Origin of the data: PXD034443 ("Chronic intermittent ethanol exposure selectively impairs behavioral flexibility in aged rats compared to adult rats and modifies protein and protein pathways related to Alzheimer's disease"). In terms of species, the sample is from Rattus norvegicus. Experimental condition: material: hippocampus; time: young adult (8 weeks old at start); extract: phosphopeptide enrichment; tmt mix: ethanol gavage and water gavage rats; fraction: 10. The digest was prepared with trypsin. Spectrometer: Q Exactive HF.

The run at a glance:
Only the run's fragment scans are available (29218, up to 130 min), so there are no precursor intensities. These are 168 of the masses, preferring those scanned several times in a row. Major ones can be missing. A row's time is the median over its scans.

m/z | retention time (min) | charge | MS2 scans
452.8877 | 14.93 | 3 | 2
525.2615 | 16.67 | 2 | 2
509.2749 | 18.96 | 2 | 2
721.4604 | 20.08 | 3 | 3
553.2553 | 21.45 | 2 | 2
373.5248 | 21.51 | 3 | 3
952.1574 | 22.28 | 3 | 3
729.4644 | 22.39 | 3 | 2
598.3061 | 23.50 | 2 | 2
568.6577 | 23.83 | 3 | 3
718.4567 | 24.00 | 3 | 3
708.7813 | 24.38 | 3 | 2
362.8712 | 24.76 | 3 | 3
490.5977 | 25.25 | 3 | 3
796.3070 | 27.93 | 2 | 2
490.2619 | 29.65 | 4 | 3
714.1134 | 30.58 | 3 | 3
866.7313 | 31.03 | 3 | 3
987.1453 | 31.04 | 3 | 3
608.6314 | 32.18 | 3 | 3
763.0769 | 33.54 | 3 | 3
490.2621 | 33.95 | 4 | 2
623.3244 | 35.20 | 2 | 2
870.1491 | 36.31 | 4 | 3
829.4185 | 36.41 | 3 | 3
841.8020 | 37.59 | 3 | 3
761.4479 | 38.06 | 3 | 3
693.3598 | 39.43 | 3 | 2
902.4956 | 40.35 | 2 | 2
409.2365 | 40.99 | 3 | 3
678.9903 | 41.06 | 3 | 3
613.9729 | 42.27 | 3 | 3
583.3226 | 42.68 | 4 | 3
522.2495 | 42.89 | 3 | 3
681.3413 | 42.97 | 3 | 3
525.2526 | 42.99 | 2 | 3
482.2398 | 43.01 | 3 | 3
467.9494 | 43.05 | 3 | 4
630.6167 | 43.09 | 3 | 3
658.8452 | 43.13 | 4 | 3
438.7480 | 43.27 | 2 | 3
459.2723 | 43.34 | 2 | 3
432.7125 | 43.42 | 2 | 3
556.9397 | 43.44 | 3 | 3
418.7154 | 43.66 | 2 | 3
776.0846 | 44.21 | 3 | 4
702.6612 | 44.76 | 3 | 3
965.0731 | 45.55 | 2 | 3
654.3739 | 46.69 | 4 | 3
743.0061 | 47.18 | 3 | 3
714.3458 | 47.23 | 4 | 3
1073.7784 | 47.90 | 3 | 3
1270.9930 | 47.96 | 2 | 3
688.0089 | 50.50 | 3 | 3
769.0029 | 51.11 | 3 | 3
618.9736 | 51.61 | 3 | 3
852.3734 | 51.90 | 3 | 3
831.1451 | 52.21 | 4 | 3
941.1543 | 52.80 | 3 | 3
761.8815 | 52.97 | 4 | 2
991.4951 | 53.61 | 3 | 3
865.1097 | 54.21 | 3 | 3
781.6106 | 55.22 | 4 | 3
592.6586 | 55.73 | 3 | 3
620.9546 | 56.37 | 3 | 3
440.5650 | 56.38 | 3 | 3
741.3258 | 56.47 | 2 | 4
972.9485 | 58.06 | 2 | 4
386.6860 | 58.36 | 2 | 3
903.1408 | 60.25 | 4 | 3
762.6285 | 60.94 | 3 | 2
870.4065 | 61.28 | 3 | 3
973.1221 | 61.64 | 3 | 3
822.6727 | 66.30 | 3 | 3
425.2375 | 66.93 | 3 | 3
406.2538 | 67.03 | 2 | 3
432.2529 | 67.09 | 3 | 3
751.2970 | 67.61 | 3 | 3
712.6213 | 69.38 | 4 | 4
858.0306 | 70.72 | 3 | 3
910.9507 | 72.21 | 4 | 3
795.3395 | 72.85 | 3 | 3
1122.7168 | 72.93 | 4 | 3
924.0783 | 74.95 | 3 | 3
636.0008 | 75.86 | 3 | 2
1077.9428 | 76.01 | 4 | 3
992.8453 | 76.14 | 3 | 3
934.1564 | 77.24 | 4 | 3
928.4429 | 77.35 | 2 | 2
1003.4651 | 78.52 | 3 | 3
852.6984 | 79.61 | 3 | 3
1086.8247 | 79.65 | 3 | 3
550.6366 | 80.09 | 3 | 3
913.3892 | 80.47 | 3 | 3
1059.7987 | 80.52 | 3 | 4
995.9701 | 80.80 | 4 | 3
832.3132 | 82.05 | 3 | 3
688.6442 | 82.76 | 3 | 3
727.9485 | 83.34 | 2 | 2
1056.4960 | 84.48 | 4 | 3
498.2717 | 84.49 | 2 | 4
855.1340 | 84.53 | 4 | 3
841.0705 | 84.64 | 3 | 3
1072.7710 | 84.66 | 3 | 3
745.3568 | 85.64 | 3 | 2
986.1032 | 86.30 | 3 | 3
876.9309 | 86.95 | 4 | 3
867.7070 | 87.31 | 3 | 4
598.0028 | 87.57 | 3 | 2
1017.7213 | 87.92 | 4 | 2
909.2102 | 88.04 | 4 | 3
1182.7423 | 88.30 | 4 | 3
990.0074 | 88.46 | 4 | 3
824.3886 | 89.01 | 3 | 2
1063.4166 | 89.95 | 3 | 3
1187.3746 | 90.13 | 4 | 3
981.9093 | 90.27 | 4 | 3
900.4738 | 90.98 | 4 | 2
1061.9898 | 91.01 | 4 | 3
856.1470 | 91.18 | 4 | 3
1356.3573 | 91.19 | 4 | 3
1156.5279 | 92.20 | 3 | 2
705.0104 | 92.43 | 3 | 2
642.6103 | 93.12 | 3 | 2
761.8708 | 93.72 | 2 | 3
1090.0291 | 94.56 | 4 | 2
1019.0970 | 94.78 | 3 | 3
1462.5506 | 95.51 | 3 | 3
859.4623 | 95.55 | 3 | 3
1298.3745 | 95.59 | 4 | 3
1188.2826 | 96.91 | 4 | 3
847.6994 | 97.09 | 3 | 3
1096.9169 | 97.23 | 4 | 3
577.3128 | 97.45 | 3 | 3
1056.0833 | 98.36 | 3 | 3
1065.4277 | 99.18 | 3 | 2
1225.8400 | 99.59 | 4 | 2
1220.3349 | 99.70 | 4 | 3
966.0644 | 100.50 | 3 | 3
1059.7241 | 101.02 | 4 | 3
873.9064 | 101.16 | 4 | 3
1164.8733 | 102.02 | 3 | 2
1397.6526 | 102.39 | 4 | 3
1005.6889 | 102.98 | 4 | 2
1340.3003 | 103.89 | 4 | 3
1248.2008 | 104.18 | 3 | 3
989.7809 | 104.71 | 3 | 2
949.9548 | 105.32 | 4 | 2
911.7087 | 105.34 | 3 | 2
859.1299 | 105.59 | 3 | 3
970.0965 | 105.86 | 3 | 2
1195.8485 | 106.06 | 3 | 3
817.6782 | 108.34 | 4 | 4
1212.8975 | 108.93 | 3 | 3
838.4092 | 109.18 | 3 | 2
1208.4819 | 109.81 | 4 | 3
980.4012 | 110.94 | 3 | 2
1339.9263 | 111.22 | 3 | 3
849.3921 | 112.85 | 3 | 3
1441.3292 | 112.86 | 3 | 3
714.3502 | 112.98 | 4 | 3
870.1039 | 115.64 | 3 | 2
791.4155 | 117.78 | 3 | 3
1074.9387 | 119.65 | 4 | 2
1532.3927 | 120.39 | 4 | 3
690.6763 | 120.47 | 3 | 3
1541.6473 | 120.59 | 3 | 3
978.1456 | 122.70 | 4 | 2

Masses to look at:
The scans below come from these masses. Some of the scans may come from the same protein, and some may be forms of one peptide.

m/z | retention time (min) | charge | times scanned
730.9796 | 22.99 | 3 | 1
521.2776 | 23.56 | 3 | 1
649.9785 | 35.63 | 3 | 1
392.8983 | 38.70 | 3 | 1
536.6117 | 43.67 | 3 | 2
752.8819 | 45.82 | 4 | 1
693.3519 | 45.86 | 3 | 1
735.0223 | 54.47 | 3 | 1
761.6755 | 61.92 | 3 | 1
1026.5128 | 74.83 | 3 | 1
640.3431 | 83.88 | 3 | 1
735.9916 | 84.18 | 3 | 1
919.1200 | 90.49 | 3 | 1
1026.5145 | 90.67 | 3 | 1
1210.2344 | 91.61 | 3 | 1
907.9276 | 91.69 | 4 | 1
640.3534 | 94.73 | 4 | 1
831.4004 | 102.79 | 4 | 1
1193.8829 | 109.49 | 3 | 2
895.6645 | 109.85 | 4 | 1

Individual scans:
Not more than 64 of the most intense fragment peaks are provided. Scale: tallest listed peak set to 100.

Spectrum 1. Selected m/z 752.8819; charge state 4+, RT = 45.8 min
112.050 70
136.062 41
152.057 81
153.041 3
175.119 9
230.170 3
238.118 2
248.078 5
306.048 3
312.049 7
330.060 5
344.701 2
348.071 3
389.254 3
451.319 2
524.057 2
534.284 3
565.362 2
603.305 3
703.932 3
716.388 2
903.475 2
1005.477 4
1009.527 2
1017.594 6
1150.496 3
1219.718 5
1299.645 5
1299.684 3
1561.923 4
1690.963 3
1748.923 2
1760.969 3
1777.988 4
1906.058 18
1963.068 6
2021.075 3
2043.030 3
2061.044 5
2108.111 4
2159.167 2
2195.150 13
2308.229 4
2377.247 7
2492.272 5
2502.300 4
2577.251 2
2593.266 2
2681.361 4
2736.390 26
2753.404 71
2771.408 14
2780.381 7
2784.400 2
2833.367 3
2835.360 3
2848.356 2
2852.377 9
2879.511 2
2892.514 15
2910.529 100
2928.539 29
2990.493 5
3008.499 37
Annotation: 3008.499: p; 1906.058: y14; 2195.150: y17; 175.119: y1; 2377.247: y19-H3PO4; 2492.272: y20-H3PO4; 1219.718: y8; 1777.988: y13; 2502.300: b18-H3PO4; 2308.229: y18; 1005.477: b7-H3PO4; 1561.923: y11; 2108.111: y16; 603.305: b3-H3PO4; 2021.075: y15; 534.284: b2; 1760.969: y13-NH3; 1690.963: y12; 716.388: b4-H3PO4
Rank 1: (tmtpro)-NDS(ph)LSSDQSESVRPSPPK(tmtpro)PHR - probable, 95%
Protein: Regulating synaptic membrane exocytosis protein 1 (Rims1, Q9JIR4)

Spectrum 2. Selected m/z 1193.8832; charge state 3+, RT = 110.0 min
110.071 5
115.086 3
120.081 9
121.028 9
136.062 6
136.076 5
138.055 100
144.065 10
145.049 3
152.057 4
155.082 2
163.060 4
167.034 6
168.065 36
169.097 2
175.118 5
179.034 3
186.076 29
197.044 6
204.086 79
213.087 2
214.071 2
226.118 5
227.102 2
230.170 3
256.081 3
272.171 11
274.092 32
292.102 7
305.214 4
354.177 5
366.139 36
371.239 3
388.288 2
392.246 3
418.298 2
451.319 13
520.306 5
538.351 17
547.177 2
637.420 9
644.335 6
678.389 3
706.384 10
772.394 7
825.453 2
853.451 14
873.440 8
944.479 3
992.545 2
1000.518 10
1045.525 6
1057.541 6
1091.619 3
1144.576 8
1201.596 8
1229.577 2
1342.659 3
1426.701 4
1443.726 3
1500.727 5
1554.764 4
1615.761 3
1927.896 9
Annotation: 853.451: b5; 272.171: y2; 706.384: b4; 1000.518: b6; 120.081: F immonium; 1927.896: y20-H3PO4; 1201.596: b9; 873.440: y9; 1144.576: b8; 772.394: y8; 1057.541: b7; 644.335: y6; 1045.525: y11; 520.306: b3; 354.177: PQQ internal; 1500.727: y16-H3PO4; 175.118: y1; 305.214: intact tag; 1426.701: b11; 1554.764: b12; 1342.659: y14-H3PO4; 944.479: y10; 678.389: a4; 371.239: y3; 392.246: b1; 1615.761: y17-H3PO4; 1229.577: y13-H3PO4; 825.453: a5
Rank 1: (tmtpro)-SGAWFFGSGPQQPSQDGTLS(ph)DTATGAGSEVPR - probable, 90%
Protein: Regulating synaptic membrane exocytosis protein 1 (Rims1, Q9JIR4)

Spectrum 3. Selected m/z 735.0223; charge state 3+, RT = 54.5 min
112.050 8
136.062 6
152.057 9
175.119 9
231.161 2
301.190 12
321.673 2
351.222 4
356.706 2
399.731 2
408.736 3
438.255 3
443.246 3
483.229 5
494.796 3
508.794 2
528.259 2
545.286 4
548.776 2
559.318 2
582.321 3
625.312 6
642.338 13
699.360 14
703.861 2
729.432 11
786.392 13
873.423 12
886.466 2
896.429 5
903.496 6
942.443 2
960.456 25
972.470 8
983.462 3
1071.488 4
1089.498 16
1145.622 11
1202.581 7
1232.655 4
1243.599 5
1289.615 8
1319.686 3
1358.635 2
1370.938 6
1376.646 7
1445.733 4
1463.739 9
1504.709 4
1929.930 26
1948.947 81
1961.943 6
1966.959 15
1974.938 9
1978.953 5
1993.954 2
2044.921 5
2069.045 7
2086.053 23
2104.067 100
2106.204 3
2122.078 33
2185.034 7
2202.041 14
Annotation: 960.456: y9; 1089.498: y10; 786.392: y7; 642.338: y5; 873.423: y8; 301.190: b3-H3PO4++; 729.432: b4-H3PO4; 1145.622: b8-H3PO4; 1463.739: b12-H3PO4; 175.119: y1; 1289.615: y12; 1202.581: y11; 1376.646: y13; 903.496: b6-H3PO4; 625.312: y5-NH3; 1243.599: b8; 896.429: b5-H2O; 545.286: y4; 1232.655: b9-H3PO4; 1071.488: y10-H2O; 983.462: b6-H2O; 1319.686: b10-H3PO4; 408.736: b5-H3PO4++; 321.673: y5++; 548.776: b7-H2O++; 942.443: y9-H2O; 508.794: b7-H3PO4++; 231.161: b1++; 703.861: b11-H3PO4++; 528.259: y4-NH3; 1358.635: y13-H2O
Rank 1: (tmtpro)-RAS(ph)QSSLESSSGPPC(cam)IR - secure, 99%
Protein: Regulating synaptic membrane exocytosis protein 1 (Rims1, Q9JIR4)

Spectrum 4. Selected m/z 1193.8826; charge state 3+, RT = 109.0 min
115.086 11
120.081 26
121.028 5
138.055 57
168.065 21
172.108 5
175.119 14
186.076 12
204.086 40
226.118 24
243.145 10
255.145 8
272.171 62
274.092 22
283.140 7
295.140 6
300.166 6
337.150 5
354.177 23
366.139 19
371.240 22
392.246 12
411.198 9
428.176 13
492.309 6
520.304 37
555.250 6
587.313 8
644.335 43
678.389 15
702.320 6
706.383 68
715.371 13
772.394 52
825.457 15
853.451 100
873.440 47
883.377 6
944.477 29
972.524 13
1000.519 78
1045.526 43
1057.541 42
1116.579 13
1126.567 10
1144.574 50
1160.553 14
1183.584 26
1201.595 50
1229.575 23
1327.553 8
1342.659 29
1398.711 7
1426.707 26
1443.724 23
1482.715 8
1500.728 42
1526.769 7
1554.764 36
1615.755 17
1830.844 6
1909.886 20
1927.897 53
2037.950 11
The same precursor as scan 2. Shared peaks include scan 2's y1, y2, y3, y6, y8, y9, y10 and y11.
Annotation: 853.451: b5; 1000.519: b6; 706.383: b4; 272.171: y2; 1927.897: y20-H3PO4; 772.394: y8; 1201.595: b9; 1144.574: b8; 873.440: y9; 1045.526: y11; 644.335: y6; 1500.728: y16-H3PO4; 1057.541: b7; 520.304: b3; 1554.764: b12; 944.477: y10; 1342.659: y14-H3PO4; 1426.707: b11; 1183.584: b9-H2O; 120.081: F immonium; 226.118: PQ internal; 354.177: PQQ internal; 1229.575: y13-H3PO4; 371.240: y3; 1615.755: y17-H3PO4; 678.389: a4; 825.457: a5; 175.119: y1; 1160.553: y12; 972.524: a6; 715.371: y7; 1116.579: a8; 428.176: PSQD internal; 392.246: b1; 1126.567: b8-H2O; 411.198: GPQQ internal; 587.313: y5; 255.145: y2-NH3; 1327.553: y13; 283.140: GPQ internal; 1526.769: a12; 1398.711: a11; 1830.844: y19-H3PO4; 492.309: a3
Rank 1: (tmtpro)-SGAWFFGSGPQQPSQDGTLS(ph)DTATGAGSEVPR - secure, 99%
Protein: Regulating synaptic membrane exocytosis protein 1 (Rims1, Q9JIR4)

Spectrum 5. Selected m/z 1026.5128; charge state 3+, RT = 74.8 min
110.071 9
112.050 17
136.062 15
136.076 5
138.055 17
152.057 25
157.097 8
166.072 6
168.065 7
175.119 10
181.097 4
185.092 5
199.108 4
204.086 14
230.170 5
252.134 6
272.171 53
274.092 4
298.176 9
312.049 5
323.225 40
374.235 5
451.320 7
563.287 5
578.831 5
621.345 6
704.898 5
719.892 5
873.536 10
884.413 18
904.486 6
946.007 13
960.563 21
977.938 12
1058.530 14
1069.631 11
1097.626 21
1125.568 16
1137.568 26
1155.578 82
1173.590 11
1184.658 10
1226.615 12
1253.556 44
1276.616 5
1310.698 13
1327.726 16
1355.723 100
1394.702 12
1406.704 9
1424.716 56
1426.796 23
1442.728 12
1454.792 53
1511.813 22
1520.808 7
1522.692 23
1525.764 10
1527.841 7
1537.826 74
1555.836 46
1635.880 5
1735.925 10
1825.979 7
Annotation: 1355.723: b11; 1155.578: y10-H3PO4; 1537.826: b13-H2O; 1424.716: y13-H3PO4; 272.171: y2; 1454.792: b12; 1555.836: b13; 1253.556: y10; 1426.796: a12; 1522.692: y13; 960.563: b7; 1097.626: b8; 1327.726: a11; 1058.530: y9-H3PO4; 1226.615: y11-H3PO4; 1069.631: a8; 1184.658: b9; 873.536: b6; 1735.925: b15-H2O; 1525.764: y14-H3PO4; 175.119: y1; 298.176: VTP internal; 110.071: H immonium; 1527.841: a13; 621.345: b10++; 904.486: b16-NH3++; 136.076: Y immonium; 181.097: TP-H2O internal; 199.108: TP internal
Rank 1: (tmtpro)-SPLLSASHSGNVTPTAPPYLQESS(ph)PR - probable, 85%; alternatively (tmtpro)-SPLLSASHSGNVTPTAPPYLQES(ph)SPR - outside chance, 15%
The peaks do not settle the modification site.
Protein: Type 2 phosphatidylinositol 4,5-bisphosphate 4-phosphatase (Pip4p2, Q4V888)

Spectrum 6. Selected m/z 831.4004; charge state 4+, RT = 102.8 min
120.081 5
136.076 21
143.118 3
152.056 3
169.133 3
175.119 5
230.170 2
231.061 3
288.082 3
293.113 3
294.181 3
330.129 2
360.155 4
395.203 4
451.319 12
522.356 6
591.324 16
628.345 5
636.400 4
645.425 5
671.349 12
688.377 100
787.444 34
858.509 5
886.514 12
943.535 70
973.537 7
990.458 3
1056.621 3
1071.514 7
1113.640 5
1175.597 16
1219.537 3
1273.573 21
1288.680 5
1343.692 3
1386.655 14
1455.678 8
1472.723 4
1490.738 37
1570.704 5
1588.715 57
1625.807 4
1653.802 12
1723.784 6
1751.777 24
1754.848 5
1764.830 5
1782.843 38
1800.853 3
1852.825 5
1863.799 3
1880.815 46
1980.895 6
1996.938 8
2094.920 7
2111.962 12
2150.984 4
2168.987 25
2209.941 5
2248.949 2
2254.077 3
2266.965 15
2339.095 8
Annotation: 688.377: y6; 943.535: y9; 1588.715: b11; 1880.815: b13; 1782.843: b13-H3PO4; 1490.738: b11-H3PO4; 787.444: y7; 2168.987: b17-H3PO4; 1751.777: b12; 136.076: Y immonium; 1273.573: b8; 591.324: y5; 1175.597: b8-H3PO4; 2266.965: b17; 1386.655: b9; 886.514: y8; 1653.802: b12-H3PO4; 671.349: y6-NH3; 2111.962: b16-H3PO4; 2339.095: b19-H3PO4; 1455.678: b10-H2O; 1996.938: b15-H3PO4; 973.537: b6-H3PO4; 2094.920: b15; 1071.514: b6; 1723.784: a12; 1570.704: b11-H2O; 1288.680: b9-H3PO4; 858.509: b5-H3PO4; 2209.941: b16; 175.119: y1; 1113.640: y11; 1852.825: a13; 395.203: y3; 288.082: DDG internal; 293.113: YE internal; 1343.692: y13; 1056.621: y10; 231.061: DD internal; 1863.799: b13-NH3; 294.181: VPP internal; 330.129: VDD internal; 2248.949: b17-H2O
Rank 1: (tmtpro)-SQRIS(ph)DSDISDYEVDDGIGVVPPVGYR - uncertain, 60%; alternatively (tmtpro)-S(ph)QRISDSDISDYEVDDGIGVVPPVGYR - outside chance, 35%
The peaks do not settle the modification site.
Protein: Regulating synaptic membrane exocytosis protein 1 (Rims1, Q9JIR4)

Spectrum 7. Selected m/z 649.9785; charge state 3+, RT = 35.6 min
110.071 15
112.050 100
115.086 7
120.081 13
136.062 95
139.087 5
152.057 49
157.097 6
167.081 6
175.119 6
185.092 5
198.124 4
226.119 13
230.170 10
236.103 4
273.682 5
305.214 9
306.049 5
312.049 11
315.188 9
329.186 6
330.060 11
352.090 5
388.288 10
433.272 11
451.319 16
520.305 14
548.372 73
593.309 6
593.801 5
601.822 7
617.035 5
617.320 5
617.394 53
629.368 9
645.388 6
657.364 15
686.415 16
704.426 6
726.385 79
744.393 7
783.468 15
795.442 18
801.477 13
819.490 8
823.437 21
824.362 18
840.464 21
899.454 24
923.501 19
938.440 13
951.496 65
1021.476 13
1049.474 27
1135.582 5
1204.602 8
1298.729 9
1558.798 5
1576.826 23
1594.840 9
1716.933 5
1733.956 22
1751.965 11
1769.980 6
Annotation: 726.385: b4-H3PO4; 548.372: y2; 951.496: b6-H3PO4; 617.394: y3-H3PO4; 1049.474: b6; 899.454: y5; 823.437: b5-H3PO4; 824.362: b4; 451.319: y1; 657.364: b3; 110.071: H immonium; 520.305: b2; 226.119: PQ internal; 801.477: y5-H3PO4; 1021.476: a6; 433.272: b1; 305.214: intact tag; 629.368: a3; 157.097: PS-CO internal; 704.426: y4-H3PO4; 329.186: b3++; 167.081: PS-H2O internal; 617.320: p-H3PO4+++; 185.092: PS internal; 352.090: PSS(ph) internal; 1135.582: b8-H3PO4; 198.124: PQ-CO internal
Rank 1: (tmtpro)-QSHS(ph)PQPSS(ph)PK(tmtpro) - secure, 98%
Protein: Junctophilin (Jph1, A6JF93)

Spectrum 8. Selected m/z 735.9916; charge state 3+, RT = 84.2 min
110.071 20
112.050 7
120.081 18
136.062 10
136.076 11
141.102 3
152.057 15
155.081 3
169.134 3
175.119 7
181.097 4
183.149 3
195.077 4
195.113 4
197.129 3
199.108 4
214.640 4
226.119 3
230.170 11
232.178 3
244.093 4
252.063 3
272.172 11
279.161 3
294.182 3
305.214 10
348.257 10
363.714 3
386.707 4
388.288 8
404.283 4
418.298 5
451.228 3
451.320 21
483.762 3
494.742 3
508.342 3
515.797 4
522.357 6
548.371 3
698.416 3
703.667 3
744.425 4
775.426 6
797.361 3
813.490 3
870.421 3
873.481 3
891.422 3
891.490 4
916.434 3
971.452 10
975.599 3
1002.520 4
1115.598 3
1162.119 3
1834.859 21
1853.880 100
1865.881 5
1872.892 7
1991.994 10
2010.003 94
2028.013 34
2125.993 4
Annotation: 120.081: F immonium; 272.172: y2; 305.214: intact tag; 971.452: y8-NH3; 175.119: y1; 418.298: b1; 386.707: y6++; 214.640: y3++; 494.742: y8++; 279.161: y4++; 451.228: y7++
Rank 1: (tmtpro)-LS(ph)STS(ph)FMSEQSERPR - outside chance, 25%; alternatively (tmtpro)-LS(ph)S(ph)TSFMSEQSERPR - outside chance, 20%; alternatively (tmtpro)-LSS(ph)TS(ph)FMSEQSERPR - outside chance, 20%; alternatively (tmtpro)-LS(ph)ST(ph)SFMSEQSERPR - outside chance, 10%
The peaks do not settle the modification site.
Protein: Regulating synaptic membrane exocytosis protein 1 (Rims1, Q9JIR4), if the peptide is right

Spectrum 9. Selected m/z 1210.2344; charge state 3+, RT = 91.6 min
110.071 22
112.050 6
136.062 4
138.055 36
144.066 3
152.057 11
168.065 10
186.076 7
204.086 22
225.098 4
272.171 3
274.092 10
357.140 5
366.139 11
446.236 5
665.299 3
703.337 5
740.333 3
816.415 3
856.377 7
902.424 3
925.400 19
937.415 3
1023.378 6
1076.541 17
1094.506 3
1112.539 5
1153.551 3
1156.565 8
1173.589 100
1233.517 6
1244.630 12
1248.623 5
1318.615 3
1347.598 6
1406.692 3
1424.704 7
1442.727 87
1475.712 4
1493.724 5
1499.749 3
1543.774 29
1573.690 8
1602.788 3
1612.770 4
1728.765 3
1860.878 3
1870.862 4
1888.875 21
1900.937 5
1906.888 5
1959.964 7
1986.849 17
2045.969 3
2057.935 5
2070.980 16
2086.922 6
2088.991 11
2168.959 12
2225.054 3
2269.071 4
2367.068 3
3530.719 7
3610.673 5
Annotation: 1173.589: y10; 1442.727: y13; 1543.774: y14; 110.071: H immonium; 1888.875: b19-H3PO4; 925.400: b9-H3PO4; 1986.849: b19; 1076.541: y9; 2168.959: b21-H2O; 1244.630: y11; 2088.991: b21-H3PO4; 1156.565: y10-NH3; 1573.690: b15-H2O; 856.377: b8; 1424.704: y13-H2O; 1023.378: b9; 1233.517: b11; 357.140: b4; 1493.724: b15-H3PO4; 446.236: y4; 1248.623: b12-H3PO4; 703.337: y6; 1900.937: y18; 225.098: SH internal; 1406.692: b14-H3PO4; 816.415: y7; 1728.765: b16; 2367.068: b23-H2O; 272.171: y2
Rank 1: (ac)-AADGVDERS(ph)PLLSASHSGNVTPTAPPYLQESSPR - secure, 99%
Protein: Type 2 phosphatidylinositol 4,5-bisphosphate 4-phosphatase (Pip4p2, Q4V888)

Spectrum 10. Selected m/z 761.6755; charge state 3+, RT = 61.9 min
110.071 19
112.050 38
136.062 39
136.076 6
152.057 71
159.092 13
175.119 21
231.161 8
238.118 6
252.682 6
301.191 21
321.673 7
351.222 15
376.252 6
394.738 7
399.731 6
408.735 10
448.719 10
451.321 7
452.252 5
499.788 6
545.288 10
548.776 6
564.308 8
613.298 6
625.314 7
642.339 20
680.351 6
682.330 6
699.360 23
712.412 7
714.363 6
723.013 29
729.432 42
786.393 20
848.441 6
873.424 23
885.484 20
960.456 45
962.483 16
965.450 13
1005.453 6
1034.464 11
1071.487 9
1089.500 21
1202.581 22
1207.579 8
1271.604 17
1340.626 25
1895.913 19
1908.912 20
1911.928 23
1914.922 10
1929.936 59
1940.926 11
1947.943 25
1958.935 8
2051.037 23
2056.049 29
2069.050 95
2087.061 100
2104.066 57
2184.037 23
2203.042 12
Against scan 3, this peptide measures about 79.96 Da heavier. Recurring here: that scan's y4, y5, y5++, y7, y8, y9, y10 and y11.
Annotation: 960.456: y9; 729.432: b4-H3PO4; 873.424: y8; 1202.581: y11; 175.119: y1; 1089.500: y10; 301.191: b3-H3PO4++; 642.339: y5; 786.393: y7; 1271.604: y12-H3PO4; 448.719: b5-H2O++; 545.288: y4; 408.735: b5-H3PO4++; 1071.487: y10-H2O; 231.161: b1++; 625.314: y5-NH3; 321.673: y5++; 613.298: b8-H3PO4++; 548.776: b7-H3PO4++; 682.330: b3-NH3
Rank 1: (tmtpro)-RAS(ph)QSS(ph)LESSSGPPC(cam)IR - probable, 85%; alternatively (tmtpro)-RAS(ph)QS(ph)SLESSSGPPC(cam)IR - outside chance, 10%
The peaks do not settle the modification site.
Protein: Regulating synaptic membrane exocytosis protein 1 (Rims1, Q9JIR4)

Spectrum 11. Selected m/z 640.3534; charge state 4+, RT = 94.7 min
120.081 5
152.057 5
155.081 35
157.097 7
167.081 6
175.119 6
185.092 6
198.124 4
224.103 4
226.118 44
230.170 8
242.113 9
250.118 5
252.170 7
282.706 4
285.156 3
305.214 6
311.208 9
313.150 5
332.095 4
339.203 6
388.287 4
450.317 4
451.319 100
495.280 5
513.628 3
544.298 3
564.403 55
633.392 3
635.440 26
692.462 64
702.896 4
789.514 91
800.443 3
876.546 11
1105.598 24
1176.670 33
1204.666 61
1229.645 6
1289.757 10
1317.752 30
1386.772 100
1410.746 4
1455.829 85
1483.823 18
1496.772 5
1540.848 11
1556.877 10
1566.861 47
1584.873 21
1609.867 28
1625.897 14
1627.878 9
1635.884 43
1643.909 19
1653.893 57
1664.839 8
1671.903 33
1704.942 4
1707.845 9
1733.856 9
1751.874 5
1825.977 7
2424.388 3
Annotation: 1386.772: b10-H3PO4; 451.319: y1; 789.514: y5; 692.462: y4; 1204.666: b8; 564.403: y2; 226.118: PGA internal; 155.081: PG internal; 1671.903: b13-H3PO4; 1176.670: a8; 1317.752: b9; 635.440: y3; 1105.598: b7; 1584.873: b12-H3PO4; 1483.823: b11-H3PO4; 876.546: y6; 1289.757: a9; 242.113: SPG internal; 1664.839: b12-H2O; 157.097: PS-CO internal; 1825.977: b15-H3PO4; 185.092: PS internal; 339.203: PGAL internal; 167.081: PS-H2O internal; 305.214: intact tag; 1751.874: b13-H2O; 313.150: SPGA internal; 282.706: y2++; 224.103: SPG-H2O internal; 544.298: b7-H2O++; 800.443: b4-H2O
Rank 1: (tmtpro)-MERPSISVIS(ph)PTSPGALK(tmtpro) - probable, 85%; alternatively (tmtpro)-MERPSISVISPT(ph)SPGALK(tmtpro) - outside chance, 10%
The peaks do not settle the modification site.
Protein: Regulating synaptic membrane exocytosis protein 1 (Rims1, Q9JIR4)

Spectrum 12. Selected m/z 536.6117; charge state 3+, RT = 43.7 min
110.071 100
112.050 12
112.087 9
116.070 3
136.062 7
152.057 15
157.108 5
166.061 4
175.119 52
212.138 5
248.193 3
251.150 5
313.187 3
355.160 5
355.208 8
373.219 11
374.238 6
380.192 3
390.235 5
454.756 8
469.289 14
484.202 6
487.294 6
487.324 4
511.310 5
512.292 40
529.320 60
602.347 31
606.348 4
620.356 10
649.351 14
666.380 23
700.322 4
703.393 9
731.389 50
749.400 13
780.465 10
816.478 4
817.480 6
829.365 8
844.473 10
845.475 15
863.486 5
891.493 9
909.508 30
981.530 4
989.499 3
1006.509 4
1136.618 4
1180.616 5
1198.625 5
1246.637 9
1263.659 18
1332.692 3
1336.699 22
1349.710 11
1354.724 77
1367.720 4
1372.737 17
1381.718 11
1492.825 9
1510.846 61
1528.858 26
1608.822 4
Annotation: 110.071: H immonium; 529.320: y4; 175.119: y1; 731.389: b4-H3PO4; 512.292: y4-NH3; 602.347: b3-H3PO4; 666.380: y5; 649.351: y5-NH3; 844.473: b5-H3PO4; 112.087: R-NH3 immonium; 454.756: y7++; 829.365: b4; 355.208: PTR internal; 390.235: y6++; 157.108: y1-H2O; 511.310: y4-H2O; 251.150: IH internal; 1006.509: y8-NH3; 1136.618: y9; 700.322: b3; 487.324: b2-H3PO4; 981.530: b6-H3PO4; 380.192: EIH internal
Rank 1: (tmtpro)-S(ph)LDEIHPTRR - secure, 99%
Protein: Regulating synaptic membrane exocytosis protein 1 (Rims1, Q9JIR4)

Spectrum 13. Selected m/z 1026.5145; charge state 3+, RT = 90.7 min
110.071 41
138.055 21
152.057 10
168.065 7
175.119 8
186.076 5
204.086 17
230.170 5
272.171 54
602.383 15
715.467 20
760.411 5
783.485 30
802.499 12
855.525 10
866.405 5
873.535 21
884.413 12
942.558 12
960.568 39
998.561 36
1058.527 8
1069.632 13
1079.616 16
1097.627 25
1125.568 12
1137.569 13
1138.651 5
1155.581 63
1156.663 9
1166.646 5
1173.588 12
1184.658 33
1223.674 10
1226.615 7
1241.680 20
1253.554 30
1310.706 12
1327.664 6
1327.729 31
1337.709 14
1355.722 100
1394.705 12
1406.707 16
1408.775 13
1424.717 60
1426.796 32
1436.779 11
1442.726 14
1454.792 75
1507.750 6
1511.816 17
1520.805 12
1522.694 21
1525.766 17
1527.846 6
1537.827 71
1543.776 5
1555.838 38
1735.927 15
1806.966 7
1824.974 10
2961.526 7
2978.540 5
Same precursor as scan 5, but 16 min later. Shared peaks include that scan's b9, b11, b12, b13, y1, y2, y10 and y13.
Annotation: 1355.722: b11; 1454.792: b12; 1537.827: b13-H2O; 1155.581: y10-H3PO4; 1424.717: y13-H3PO4; 272.171: y2; 110.071: H immonium; 960.568: b7; 1555.838: b13; 1184.658: b9; 1426.796: a12; 1327.729: a11; 1253.554: y10; 1097.627: b8; 1522.694: y13; 873.535: b6; 1241.680: b10; 715.467: b4; 1525.766: y14-H3PO4; 1079.616: b8-H2O; 602.383: b3; 1735.927: b15-H2O; 1337.709: b11-H2O; 1069.632: a8; 942.558: b7-H2O; 802.499: b5; 1436.779: b12-H2O; 1824.974: b16; 1223.674: b10-H2O; 855.525: b6-H2O; 1156.663: a9; 1058.527: y9-H3PO4; 175.119: y1; 1226.615: y11-H3PO4; 1806.966: b16-H2O; 1527.846: a13; 1327.664: y12-H3PO4; 1166.646: b9-H2O
Rank 1: (tmtpro)-SPLLSASHSGNVTPTAPPYLQESS(ph)PR - probable, 85%; alternatively (tmtpro)-SPLLSASHSGNVTPTAPPYLQES(ph)SPR - outside chance, 15%
The peaks do not settle the modification site.
Protein: Type 2 phosphatidylinositol 4,5-bisphosphate 4-phosphatase (Pip4p2, Q4V888)

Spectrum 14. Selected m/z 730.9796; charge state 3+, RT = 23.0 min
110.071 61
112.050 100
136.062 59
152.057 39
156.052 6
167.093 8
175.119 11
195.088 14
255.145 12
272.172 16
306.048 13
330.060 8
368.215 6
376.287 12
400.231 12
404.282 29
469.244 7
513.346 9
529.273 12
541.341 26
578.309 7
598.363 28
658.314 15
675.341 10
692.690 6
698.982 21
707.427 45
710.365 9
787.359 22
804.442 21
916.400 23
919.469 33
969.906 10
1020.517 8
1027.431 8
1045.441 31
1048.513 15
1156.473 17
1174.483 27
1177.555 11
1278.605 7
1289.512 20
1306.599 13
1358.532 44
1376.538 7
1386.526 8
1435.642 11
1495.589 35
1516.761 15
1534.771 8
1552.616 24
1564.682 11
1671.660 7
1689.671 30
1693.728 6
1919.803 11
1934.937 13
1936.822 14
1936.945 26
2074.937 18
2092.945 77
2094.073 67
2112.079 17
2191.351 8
Annotation: 110.071: H immonium; 1358.532: y11-H3PO4; 1495.589: y12-H3PO4; 919.469: b6-H3PO4; 1045.441: y8; 1689.671: y14-H3PO4; 404.282: b1; 598.363: b3; 1174.483: y9; 541.341: b2; 1552.616: y13-H3PO4; 916.400: y7; 787.359: y6; 804.442: b5-H3PO4; 1289.512: y10; 1156.473: y9-H2O; 272.172: y2; 658.314: y5; 1048.513: b7-H3PO4; 195.088: HG internal; 1306.599: b9-H3PO4; 255.145: y2-NH3; 376.287: a1; 529.273: y4; 400.231: y3; 1177.555: b8-H3PO4; 1564.682: b11-H3PO4; 175.119: y1; 1435.642: b10-H3PO4; 513.346: a2; 1027.431: y8-H2O; 167.093: HG-CO internal; 1693.728: b12-H3PO4; 368.215: b4++
Rank 1: (tmtpro)-VHGHS(ph)DEEEEEEQPR - secure, 99%
Protein: DDB1- and CUL4-associated factor 8 (Dcaf8, Q5U2M6)

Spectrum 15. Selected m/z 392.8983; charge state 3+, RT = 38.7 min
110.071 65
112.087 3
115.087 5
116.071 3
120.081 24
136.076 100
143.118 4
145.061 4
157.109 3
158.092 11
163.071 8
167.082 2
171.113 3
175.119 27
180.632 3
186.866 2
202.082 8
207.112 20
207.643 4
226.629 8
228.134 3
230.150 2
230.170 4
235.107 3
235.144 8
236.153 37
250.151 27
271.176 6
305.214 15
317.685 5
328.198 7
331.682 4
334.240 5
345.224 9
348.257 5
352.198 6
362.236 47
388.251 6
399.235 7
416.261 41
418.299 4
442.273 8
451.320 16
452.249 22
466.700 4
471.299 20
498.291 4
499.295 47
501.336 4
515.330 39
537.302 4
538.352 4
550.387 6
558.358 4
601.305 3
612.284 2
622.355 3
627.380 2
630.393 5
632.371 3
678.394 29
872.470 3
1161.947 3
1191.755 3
Annotation: 136.076: Y immonium; 110.071: H immonium; 362.236: b1; 499.295: b2; 416.261: y4; 515.330: y5; 678.394: y6; 250.151: b2++; 175.119: y1; 471.299: a2; 305.214: intact tag; 158.092: y1-NH3; 345.224: y3; 399.235: y4-NH3; 328.198: y3-NH3; 271.176: y2-NH3; 334.240: a1; 143.118: VA-CO internal; 331.682: b3++; 228.134: VAG internal; 112.087: R-NH3 immonium; 171.113: VA internal; 157.109: y1-H2O
Rank 1: (tmtpro)-GHYVAGLR - secure, 99%
Protein: MAGUK p55 subfamily member 3 (Mpp3, O88954)

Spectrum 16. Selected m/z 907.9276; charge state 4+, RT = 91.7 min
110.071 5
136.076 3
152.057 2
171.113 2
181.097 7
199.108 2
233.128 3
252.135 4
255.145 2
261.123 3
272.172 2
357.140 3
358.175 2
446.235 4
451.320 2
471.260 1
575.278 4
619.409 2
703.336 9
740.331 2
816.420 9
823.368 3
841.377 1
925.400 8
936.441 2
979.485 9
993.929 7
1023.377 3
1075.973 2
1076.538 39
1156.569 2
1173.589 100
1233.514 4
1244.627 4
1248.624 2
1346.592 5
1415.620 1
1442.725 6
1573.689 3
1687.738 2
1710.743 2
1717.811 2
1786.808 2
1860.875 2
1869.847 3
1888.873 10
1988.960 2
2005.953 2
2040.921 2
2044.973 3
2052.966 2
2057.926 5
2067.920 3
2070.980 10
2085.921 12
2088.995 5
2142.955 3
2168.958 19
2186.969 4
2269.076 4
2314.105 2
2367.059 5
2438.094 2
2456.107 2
Same neutral mass as scan 9, at another charge and at about the same time. Shared peaks include scan 9's y2, y4, y6, y7, y9, y10, y11 and y13.
Annotation: 1173.589: y10; 1076.538: y9; 2168.958: b21-H2O; 2085.921: b20; 1888.873: b19-H3PO4; 816.420: y7; 703.336: y6; 979.485: y8; 925.400: b9-H3PO4; 181.097: TP-H2O internal; 993.929: b19++; 1442.725: y13; 1346.592: b12; 2367.059: b23-H2O; 110.071: H immonium; 2088.995: b21-H3PO4; 2057.926: a20; 575.278: y5; 2186.969: b21; 1244.627: y11; 1233.514: b11; 446.235: y4; 1023.377: b9; 357.140: b4; 136.076: Y immonium; 233.128: PY-CO internal; 261.123: PY internal; 1573.689: b15-H2O; 2067.920: b20-H2O; 1710.743: b16-H2O; 358.175: PPY internal; 1156.569: y10-NH3; 2438.094: b24-H2O; 171.113: TP-CO internal; 1717.811: b17-H3PO4; 1248.624: b12-H3PO4; 255.145: y2-NH3; 199.108: TP internal; 2456.107: b24; 272.172: y2; 1415.620: b13-H2O; 471.260: PPYL internal
Rank 1: (ac)-AADGVDERS(ph)PLLSASHSGNVTPTAPPYLQESSPR - secure, 99%
Protein: Type 2 phosphatidylinositol 4,5-bisphosphate 4-phosphatase (Pip4p2, Q4V888)

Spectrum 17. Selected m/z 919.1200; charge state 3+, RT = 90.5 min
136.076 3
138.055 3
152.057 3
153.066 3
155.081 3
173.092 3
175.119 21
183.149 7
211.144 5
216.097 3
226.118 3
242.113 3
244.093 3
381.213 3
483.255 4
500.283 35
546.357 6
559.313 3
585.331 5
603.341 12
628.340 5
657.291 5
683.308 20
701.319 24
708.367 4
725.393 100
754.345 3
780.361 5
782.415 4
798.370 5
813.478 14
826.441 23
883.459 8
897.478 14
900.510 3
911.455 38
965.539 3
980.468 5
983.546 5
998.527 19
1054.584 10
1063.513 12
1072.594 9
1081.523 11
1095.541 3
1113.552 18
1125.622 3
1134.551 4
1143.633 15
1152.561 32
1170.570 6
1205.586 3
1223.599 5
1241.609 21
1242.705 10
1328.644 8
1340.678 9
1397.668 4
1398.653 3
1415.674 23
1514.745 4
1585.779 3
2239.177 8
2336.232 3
Annotation: 725.393: y7; 911.455: b5; 500.283: y4; 1152.561: b8-H2O; 701.319: b3; 826.441: y8; 1415.674: y14; 1241.609: b9; 175.119: y1; 683.308: b3-H2O; 998.527: y10; 1113.552: y11; 1143.633: b9-H3PO4; 897.478: y9; 813.478: b5-H3PO4; 603.341: b3-H3PO4; 1081.523: b7-H2O; 1242.705: b10-H3PO4; 1340.678: b10; 1072.594: b8-H3PO4; 883.459: a5; 1328.644: y13; 183.149: PL-CO internal; 1170.570: b8; 980.468: b6-H2O; 780.361: b4-H2O; 628.340: y6; 1223.599: b9-H2O; 798.370: b4; 211.144: PL internal; 708.367: y7-NH3; 483.255: y4-NH3; 1514.745: b12; 1397.668: y14-H2O; 900.510: b6-H3PO4; 226.118: PGA internal; 1095.541: y11-H2O; 173.092: TA internal; 1585.779: y16; 244.093: QD internal; 155.081: PG internal; 1398.653: y14-NH3; 216.097: SQ internal
Rank 1: (tmtpro)-S(ph)QTPLSTAAVSSQDTATPGAPLDR - probable, 95%
Protein: a variant or close relative of Regulating synaptic membrane exocytosis protein 1 (Rims1, Q9JIR4)

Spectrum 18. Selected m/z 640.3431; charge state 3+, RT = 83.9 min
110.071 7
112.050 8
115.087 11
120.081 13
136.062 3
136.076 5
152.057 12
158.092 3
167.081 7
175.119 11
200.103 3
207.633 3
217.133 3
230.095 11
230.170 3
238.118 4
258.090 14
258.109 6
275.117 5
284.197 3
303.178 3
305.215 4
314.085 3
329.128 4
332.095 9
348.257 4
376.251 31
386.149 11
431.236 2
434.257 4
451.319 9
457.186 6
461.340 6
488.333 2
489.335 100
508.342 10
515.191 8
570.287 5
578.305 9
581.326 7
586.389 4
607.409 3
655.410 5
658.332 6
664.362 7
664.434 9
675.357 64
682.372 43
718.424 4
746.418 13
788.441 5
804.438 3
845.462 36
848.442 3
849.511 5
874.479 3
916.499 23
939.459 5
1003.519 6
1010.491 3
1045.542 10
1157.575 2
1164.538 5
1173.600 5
Annotation: 489.335: b2; 675.357: y5; 845.462: y7; 376.251: b1; 916.499: y8; 258.090: PC(cam) internal; 120.081: F immonium; 746.418: b4; 386.149: PC(cam)Q internal; 175.119: y1; 230.095: PC(cam)-CO internal; 1045.542: y9; 578.305: y4; 515.191: PC(cam)QE internal; 461.340: a2; 258.109: QE internal; 658.332: y5-NH3; 1003.519: b6; 1173.600: y10; 788.441: y6; 586.389: b3; 718.424: a4; 305.215: intact tag; 348.257: a1; 303.178: y2; 874.479: b5; 158.092: y1-NH3; 431.236: y3
Rank 1: (tmtpro)-AIPC(cam)QEAGLPFQQR - secure, 99%
Protein: MAGUK p55 subfamily member 3 (Mpp3, O88954)

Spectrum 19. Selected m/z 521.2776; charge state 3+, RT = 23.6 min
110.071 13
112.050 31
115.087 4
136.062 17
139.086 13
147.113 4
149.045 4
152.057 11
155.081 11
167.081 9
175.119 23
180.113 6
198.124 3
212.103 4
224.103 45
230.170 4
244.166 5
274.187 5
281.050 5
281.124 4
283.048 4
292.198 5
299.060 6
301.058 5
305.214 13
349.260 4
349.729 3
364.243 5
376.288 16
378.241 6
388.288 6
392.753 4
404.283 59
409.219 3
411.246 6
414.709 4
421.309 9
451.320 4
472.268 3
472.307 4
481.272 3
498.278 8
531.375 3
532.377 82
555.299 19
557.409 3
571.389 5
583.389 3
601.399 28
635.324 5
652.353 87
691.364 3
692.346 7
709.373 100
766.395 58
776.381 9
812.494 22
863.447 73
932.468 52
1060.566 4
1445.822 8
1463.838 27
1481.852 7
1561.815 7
Annotation: -
Rank 1: none found

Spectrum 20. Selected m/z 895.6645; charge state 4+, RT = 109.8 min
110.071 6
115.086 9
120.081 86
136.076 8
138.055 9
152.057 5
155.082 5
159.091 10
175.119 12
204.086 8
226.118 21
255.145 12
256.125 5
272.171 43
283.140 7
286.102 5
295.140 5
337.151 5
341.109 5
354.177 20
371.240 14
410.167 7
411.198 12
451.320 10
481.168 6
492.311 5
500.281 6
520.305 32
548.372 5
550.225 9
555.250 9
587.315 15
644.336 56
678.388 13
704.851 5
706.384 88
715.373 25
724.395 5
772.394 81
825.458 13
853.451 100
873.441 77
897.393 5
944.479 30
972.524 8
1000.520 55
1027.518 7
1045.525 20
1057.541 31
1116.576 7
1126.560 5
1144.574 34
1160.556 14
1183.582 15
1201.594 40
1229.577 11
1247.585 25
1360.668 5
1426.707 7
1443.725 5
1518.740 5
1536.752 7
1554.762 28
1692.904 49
Same neutral mass as scan 2, at another charge and at about the same time. A modification may sit on another residue here, which would move the fragments between the two sites. The peaks in common include scan 2's y1, y2, y3, y6, y8, y9, y10 and y11.
Annotation: 853.451: b5; 706.384: b4; 120.081: F immonium; 772.394: y8; 873.441: y9; 644.336: y6; 1000.520: b6; 272.171: y2; 1201.594: b9; 1144.574: b8; 520.305: b3; 1057.541: b7; 944.479: y10; 1554.762: b12; 715.373: y7; 1247.585: y13; 226.118: PQ internal; 1045.525: y11; 354.177: PQQ internal; 587.315: y5; 1183.582: b9-H2O; 371.240: y3; 1160.556: y12; 678.388: a4; 825.458: a5; 175.119: y1; 255.145: y2-NH3; 411.198: GPQQ internal; 1229.577: y13-H2O; 159.091: W immonium; 972.524: a6; 1426.707: b11; 1027.518: y11-H2O; 1116.576: a8; 1536.752: b12-H2O; 283.140: GPQ internal; 500.281: y4; 1518.740: y16; 155.082: GP internal; 1126.560: b8-H2O; 492.311: a3; 1360.668: y14
Rank 1: (tmtpro)-SGAWFFGSGPQQPS(ph)QDGTLSDTATGAGSEVPR - probable, 90%; alternatively (tmtpro)-SGAWFFGSGPQQPSQDGT(ph)LSDTATGAGSEVPR - outside chance, 5%
The peaks do not settle the modification site.
Protein: Regulating synaptic membrane exocytosis protein 1 (Rims1, Q9JIR4)

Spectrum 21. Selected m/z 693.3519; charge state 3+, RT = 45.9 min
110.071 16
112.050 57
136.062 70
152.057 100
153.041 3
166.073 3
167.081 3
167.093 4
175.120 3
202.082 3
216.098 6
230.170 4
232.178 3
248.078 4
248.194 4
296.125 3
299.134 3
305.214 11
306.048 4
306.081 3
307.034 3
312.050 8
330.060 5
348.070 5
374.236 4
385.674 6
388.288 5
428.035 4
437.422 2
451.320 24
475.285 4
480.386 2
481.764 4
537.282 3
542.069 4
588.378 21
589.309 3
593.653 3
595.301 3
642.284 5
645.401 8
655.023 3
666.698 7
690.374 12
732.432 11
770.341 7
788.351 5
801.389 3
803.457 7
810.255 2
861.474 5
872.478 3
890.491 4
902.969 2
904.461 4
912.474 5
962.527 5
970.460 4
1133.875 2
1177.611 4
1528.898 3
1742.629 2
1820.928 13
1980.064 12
Annotation: 451.320: y1; 588.378: y2; 110.071: H immonium; 690.374: b4-H3PO4; 305.214: intact tag; 732.432: y4; 645.401: y3; 803.457: b5-H3PO4; 770.341: b4-H2O; 861.474: y5; 642.284: b3-H2O; 788.351: b4; 962.527: y6; 890.491: b6-H3PO4; 970.460: b6-H2O; 475.285: b2-H3PO4; 1177.611: y8; 481.764: y6++; 589.309: y8++; 537.282: y7-NH3++
Rank 1: (tmtpro)-S(ph)TSQLSQTESGHK(tmtpro) - favoured, 80%; alternatively (tmtpro)-ST(ph)SQLSQTESGHK(tmtpro) - outside chance, 15%
The peaks do not settle the modification site.
Protein: Regulating synaptic membrane exocytosis protein 1 (Rims1, Q9JIR4)

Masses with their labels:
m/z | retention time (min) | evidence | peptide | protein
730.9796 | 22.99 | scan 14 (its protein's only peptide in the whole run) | (tmtpro)-VHGHS(ph)DEEEEEEQPR | Dcaf8 (rests on one peptide)
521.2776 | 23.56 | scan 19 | unlabelled | -
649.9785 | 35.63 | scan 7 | (tmtpro)-QSHS(ph)PQPSS(ph)PK(tmtpro) | Jph1
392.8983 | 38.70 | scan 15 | (tmtpro)-GHYVAGLR | Mpp3
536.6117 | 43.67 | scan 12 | (tmtpro)-S(ph)LDEIHPTRR | Rims1
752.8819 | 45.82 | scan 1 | (tmtpro)-NDS(ph)LSSDQSESVRPSPPK(tmtpro)PHR | Rims1
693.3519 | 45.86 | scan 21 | (tmtpro)-S(ph)TSQLSQTESGHK(tmtpro) (site uncertain) | Rims1
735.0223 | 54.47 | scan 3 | (tmtpro)-RAS(ph)QSSLESSSGPPC(cam)IR | Rims1
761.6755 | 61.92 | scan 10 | (tmtpro)-RAS(ph)QSS(ph)LESSSGPPC(cam)IR (site uncertain) | Rims1
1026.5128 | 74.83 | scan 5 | (tmtpro)-SPLLSASHSGNVTPTAPPYLQESS(ph)PR (site uncertain) | Pip4p2
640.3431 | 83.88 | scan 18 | (tmtpro)-AIPC(cam)QEAGLPFQQR | Mpp3
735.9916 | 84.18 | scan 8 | (tmtpro)-LS(ph)STS(ph)FMSEQSERPR (only a guess) | Rims1, if the peptide is right
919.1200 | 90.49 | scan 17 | (tmtpro)-S(ph)QTPLSTAAVSSQDTATPGAPLDR | a variant or close relative of Rims1
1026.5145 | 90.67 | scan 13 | (tmtpro)-SPLLSASHSGNVTPTAPPYLQESS(ph)PR (site uncertain) | Pip4p2
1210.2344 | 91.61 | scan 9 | (ac)-AADGVDERS(ph)PLLSASHSGNVTPTAPPYLQESSPR | Pip4p2
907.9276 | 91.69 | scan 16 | (ac)-AADGVDERS(ph)PLLSASHSGNVTPTAPPYLQESSPR | Pip4p2
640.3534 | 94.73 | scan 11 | (tmtpro)-MERPSISVIS(ph)PTSPGALK(tmtpro) (site uncertain) | Rims1
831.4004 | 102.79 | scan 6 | (tmtpro)-SQRIS(ph)DSDISDYEVDDGIGVVPPVGYR (site uncertain) | Rims1
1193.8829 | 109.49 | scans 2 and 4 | (tmtpro)-SGAWFFGSGPQQPSQDGTLS(ph)DTATGAGSEVPR | Rims1
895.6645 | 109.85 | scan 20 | (tmtpro)-SGAWFFGSGPQQPS(ph)QDGTLSDTATGAGSEVPR (site uncertain) | Rims1

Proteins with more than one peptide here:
- Scans 1, 2, 3, 4, 6, 10, 11, 12, 17, 20 and 21: 8 peptides of Regulating synaptic membrane exocytosis protein 1 (Rims1, Q9JIR4) or of its close relatives. Scan 8 may belong here too.
- Scans 5, 9, 13 and 16: 2 peptides of Type 2 phosphatidylinositol 4,5-bisphosphate 4-phosphatase (Pip4p2, Q4V888). These scans cover residues 2-35 of its 257 residues.
- Scans 15 and 18: 2 peptides of MAGUK p55 subfamily member 3 (Mpp3, O88954). These scans cover residues 244-257 and 333-340 of its 585 residues.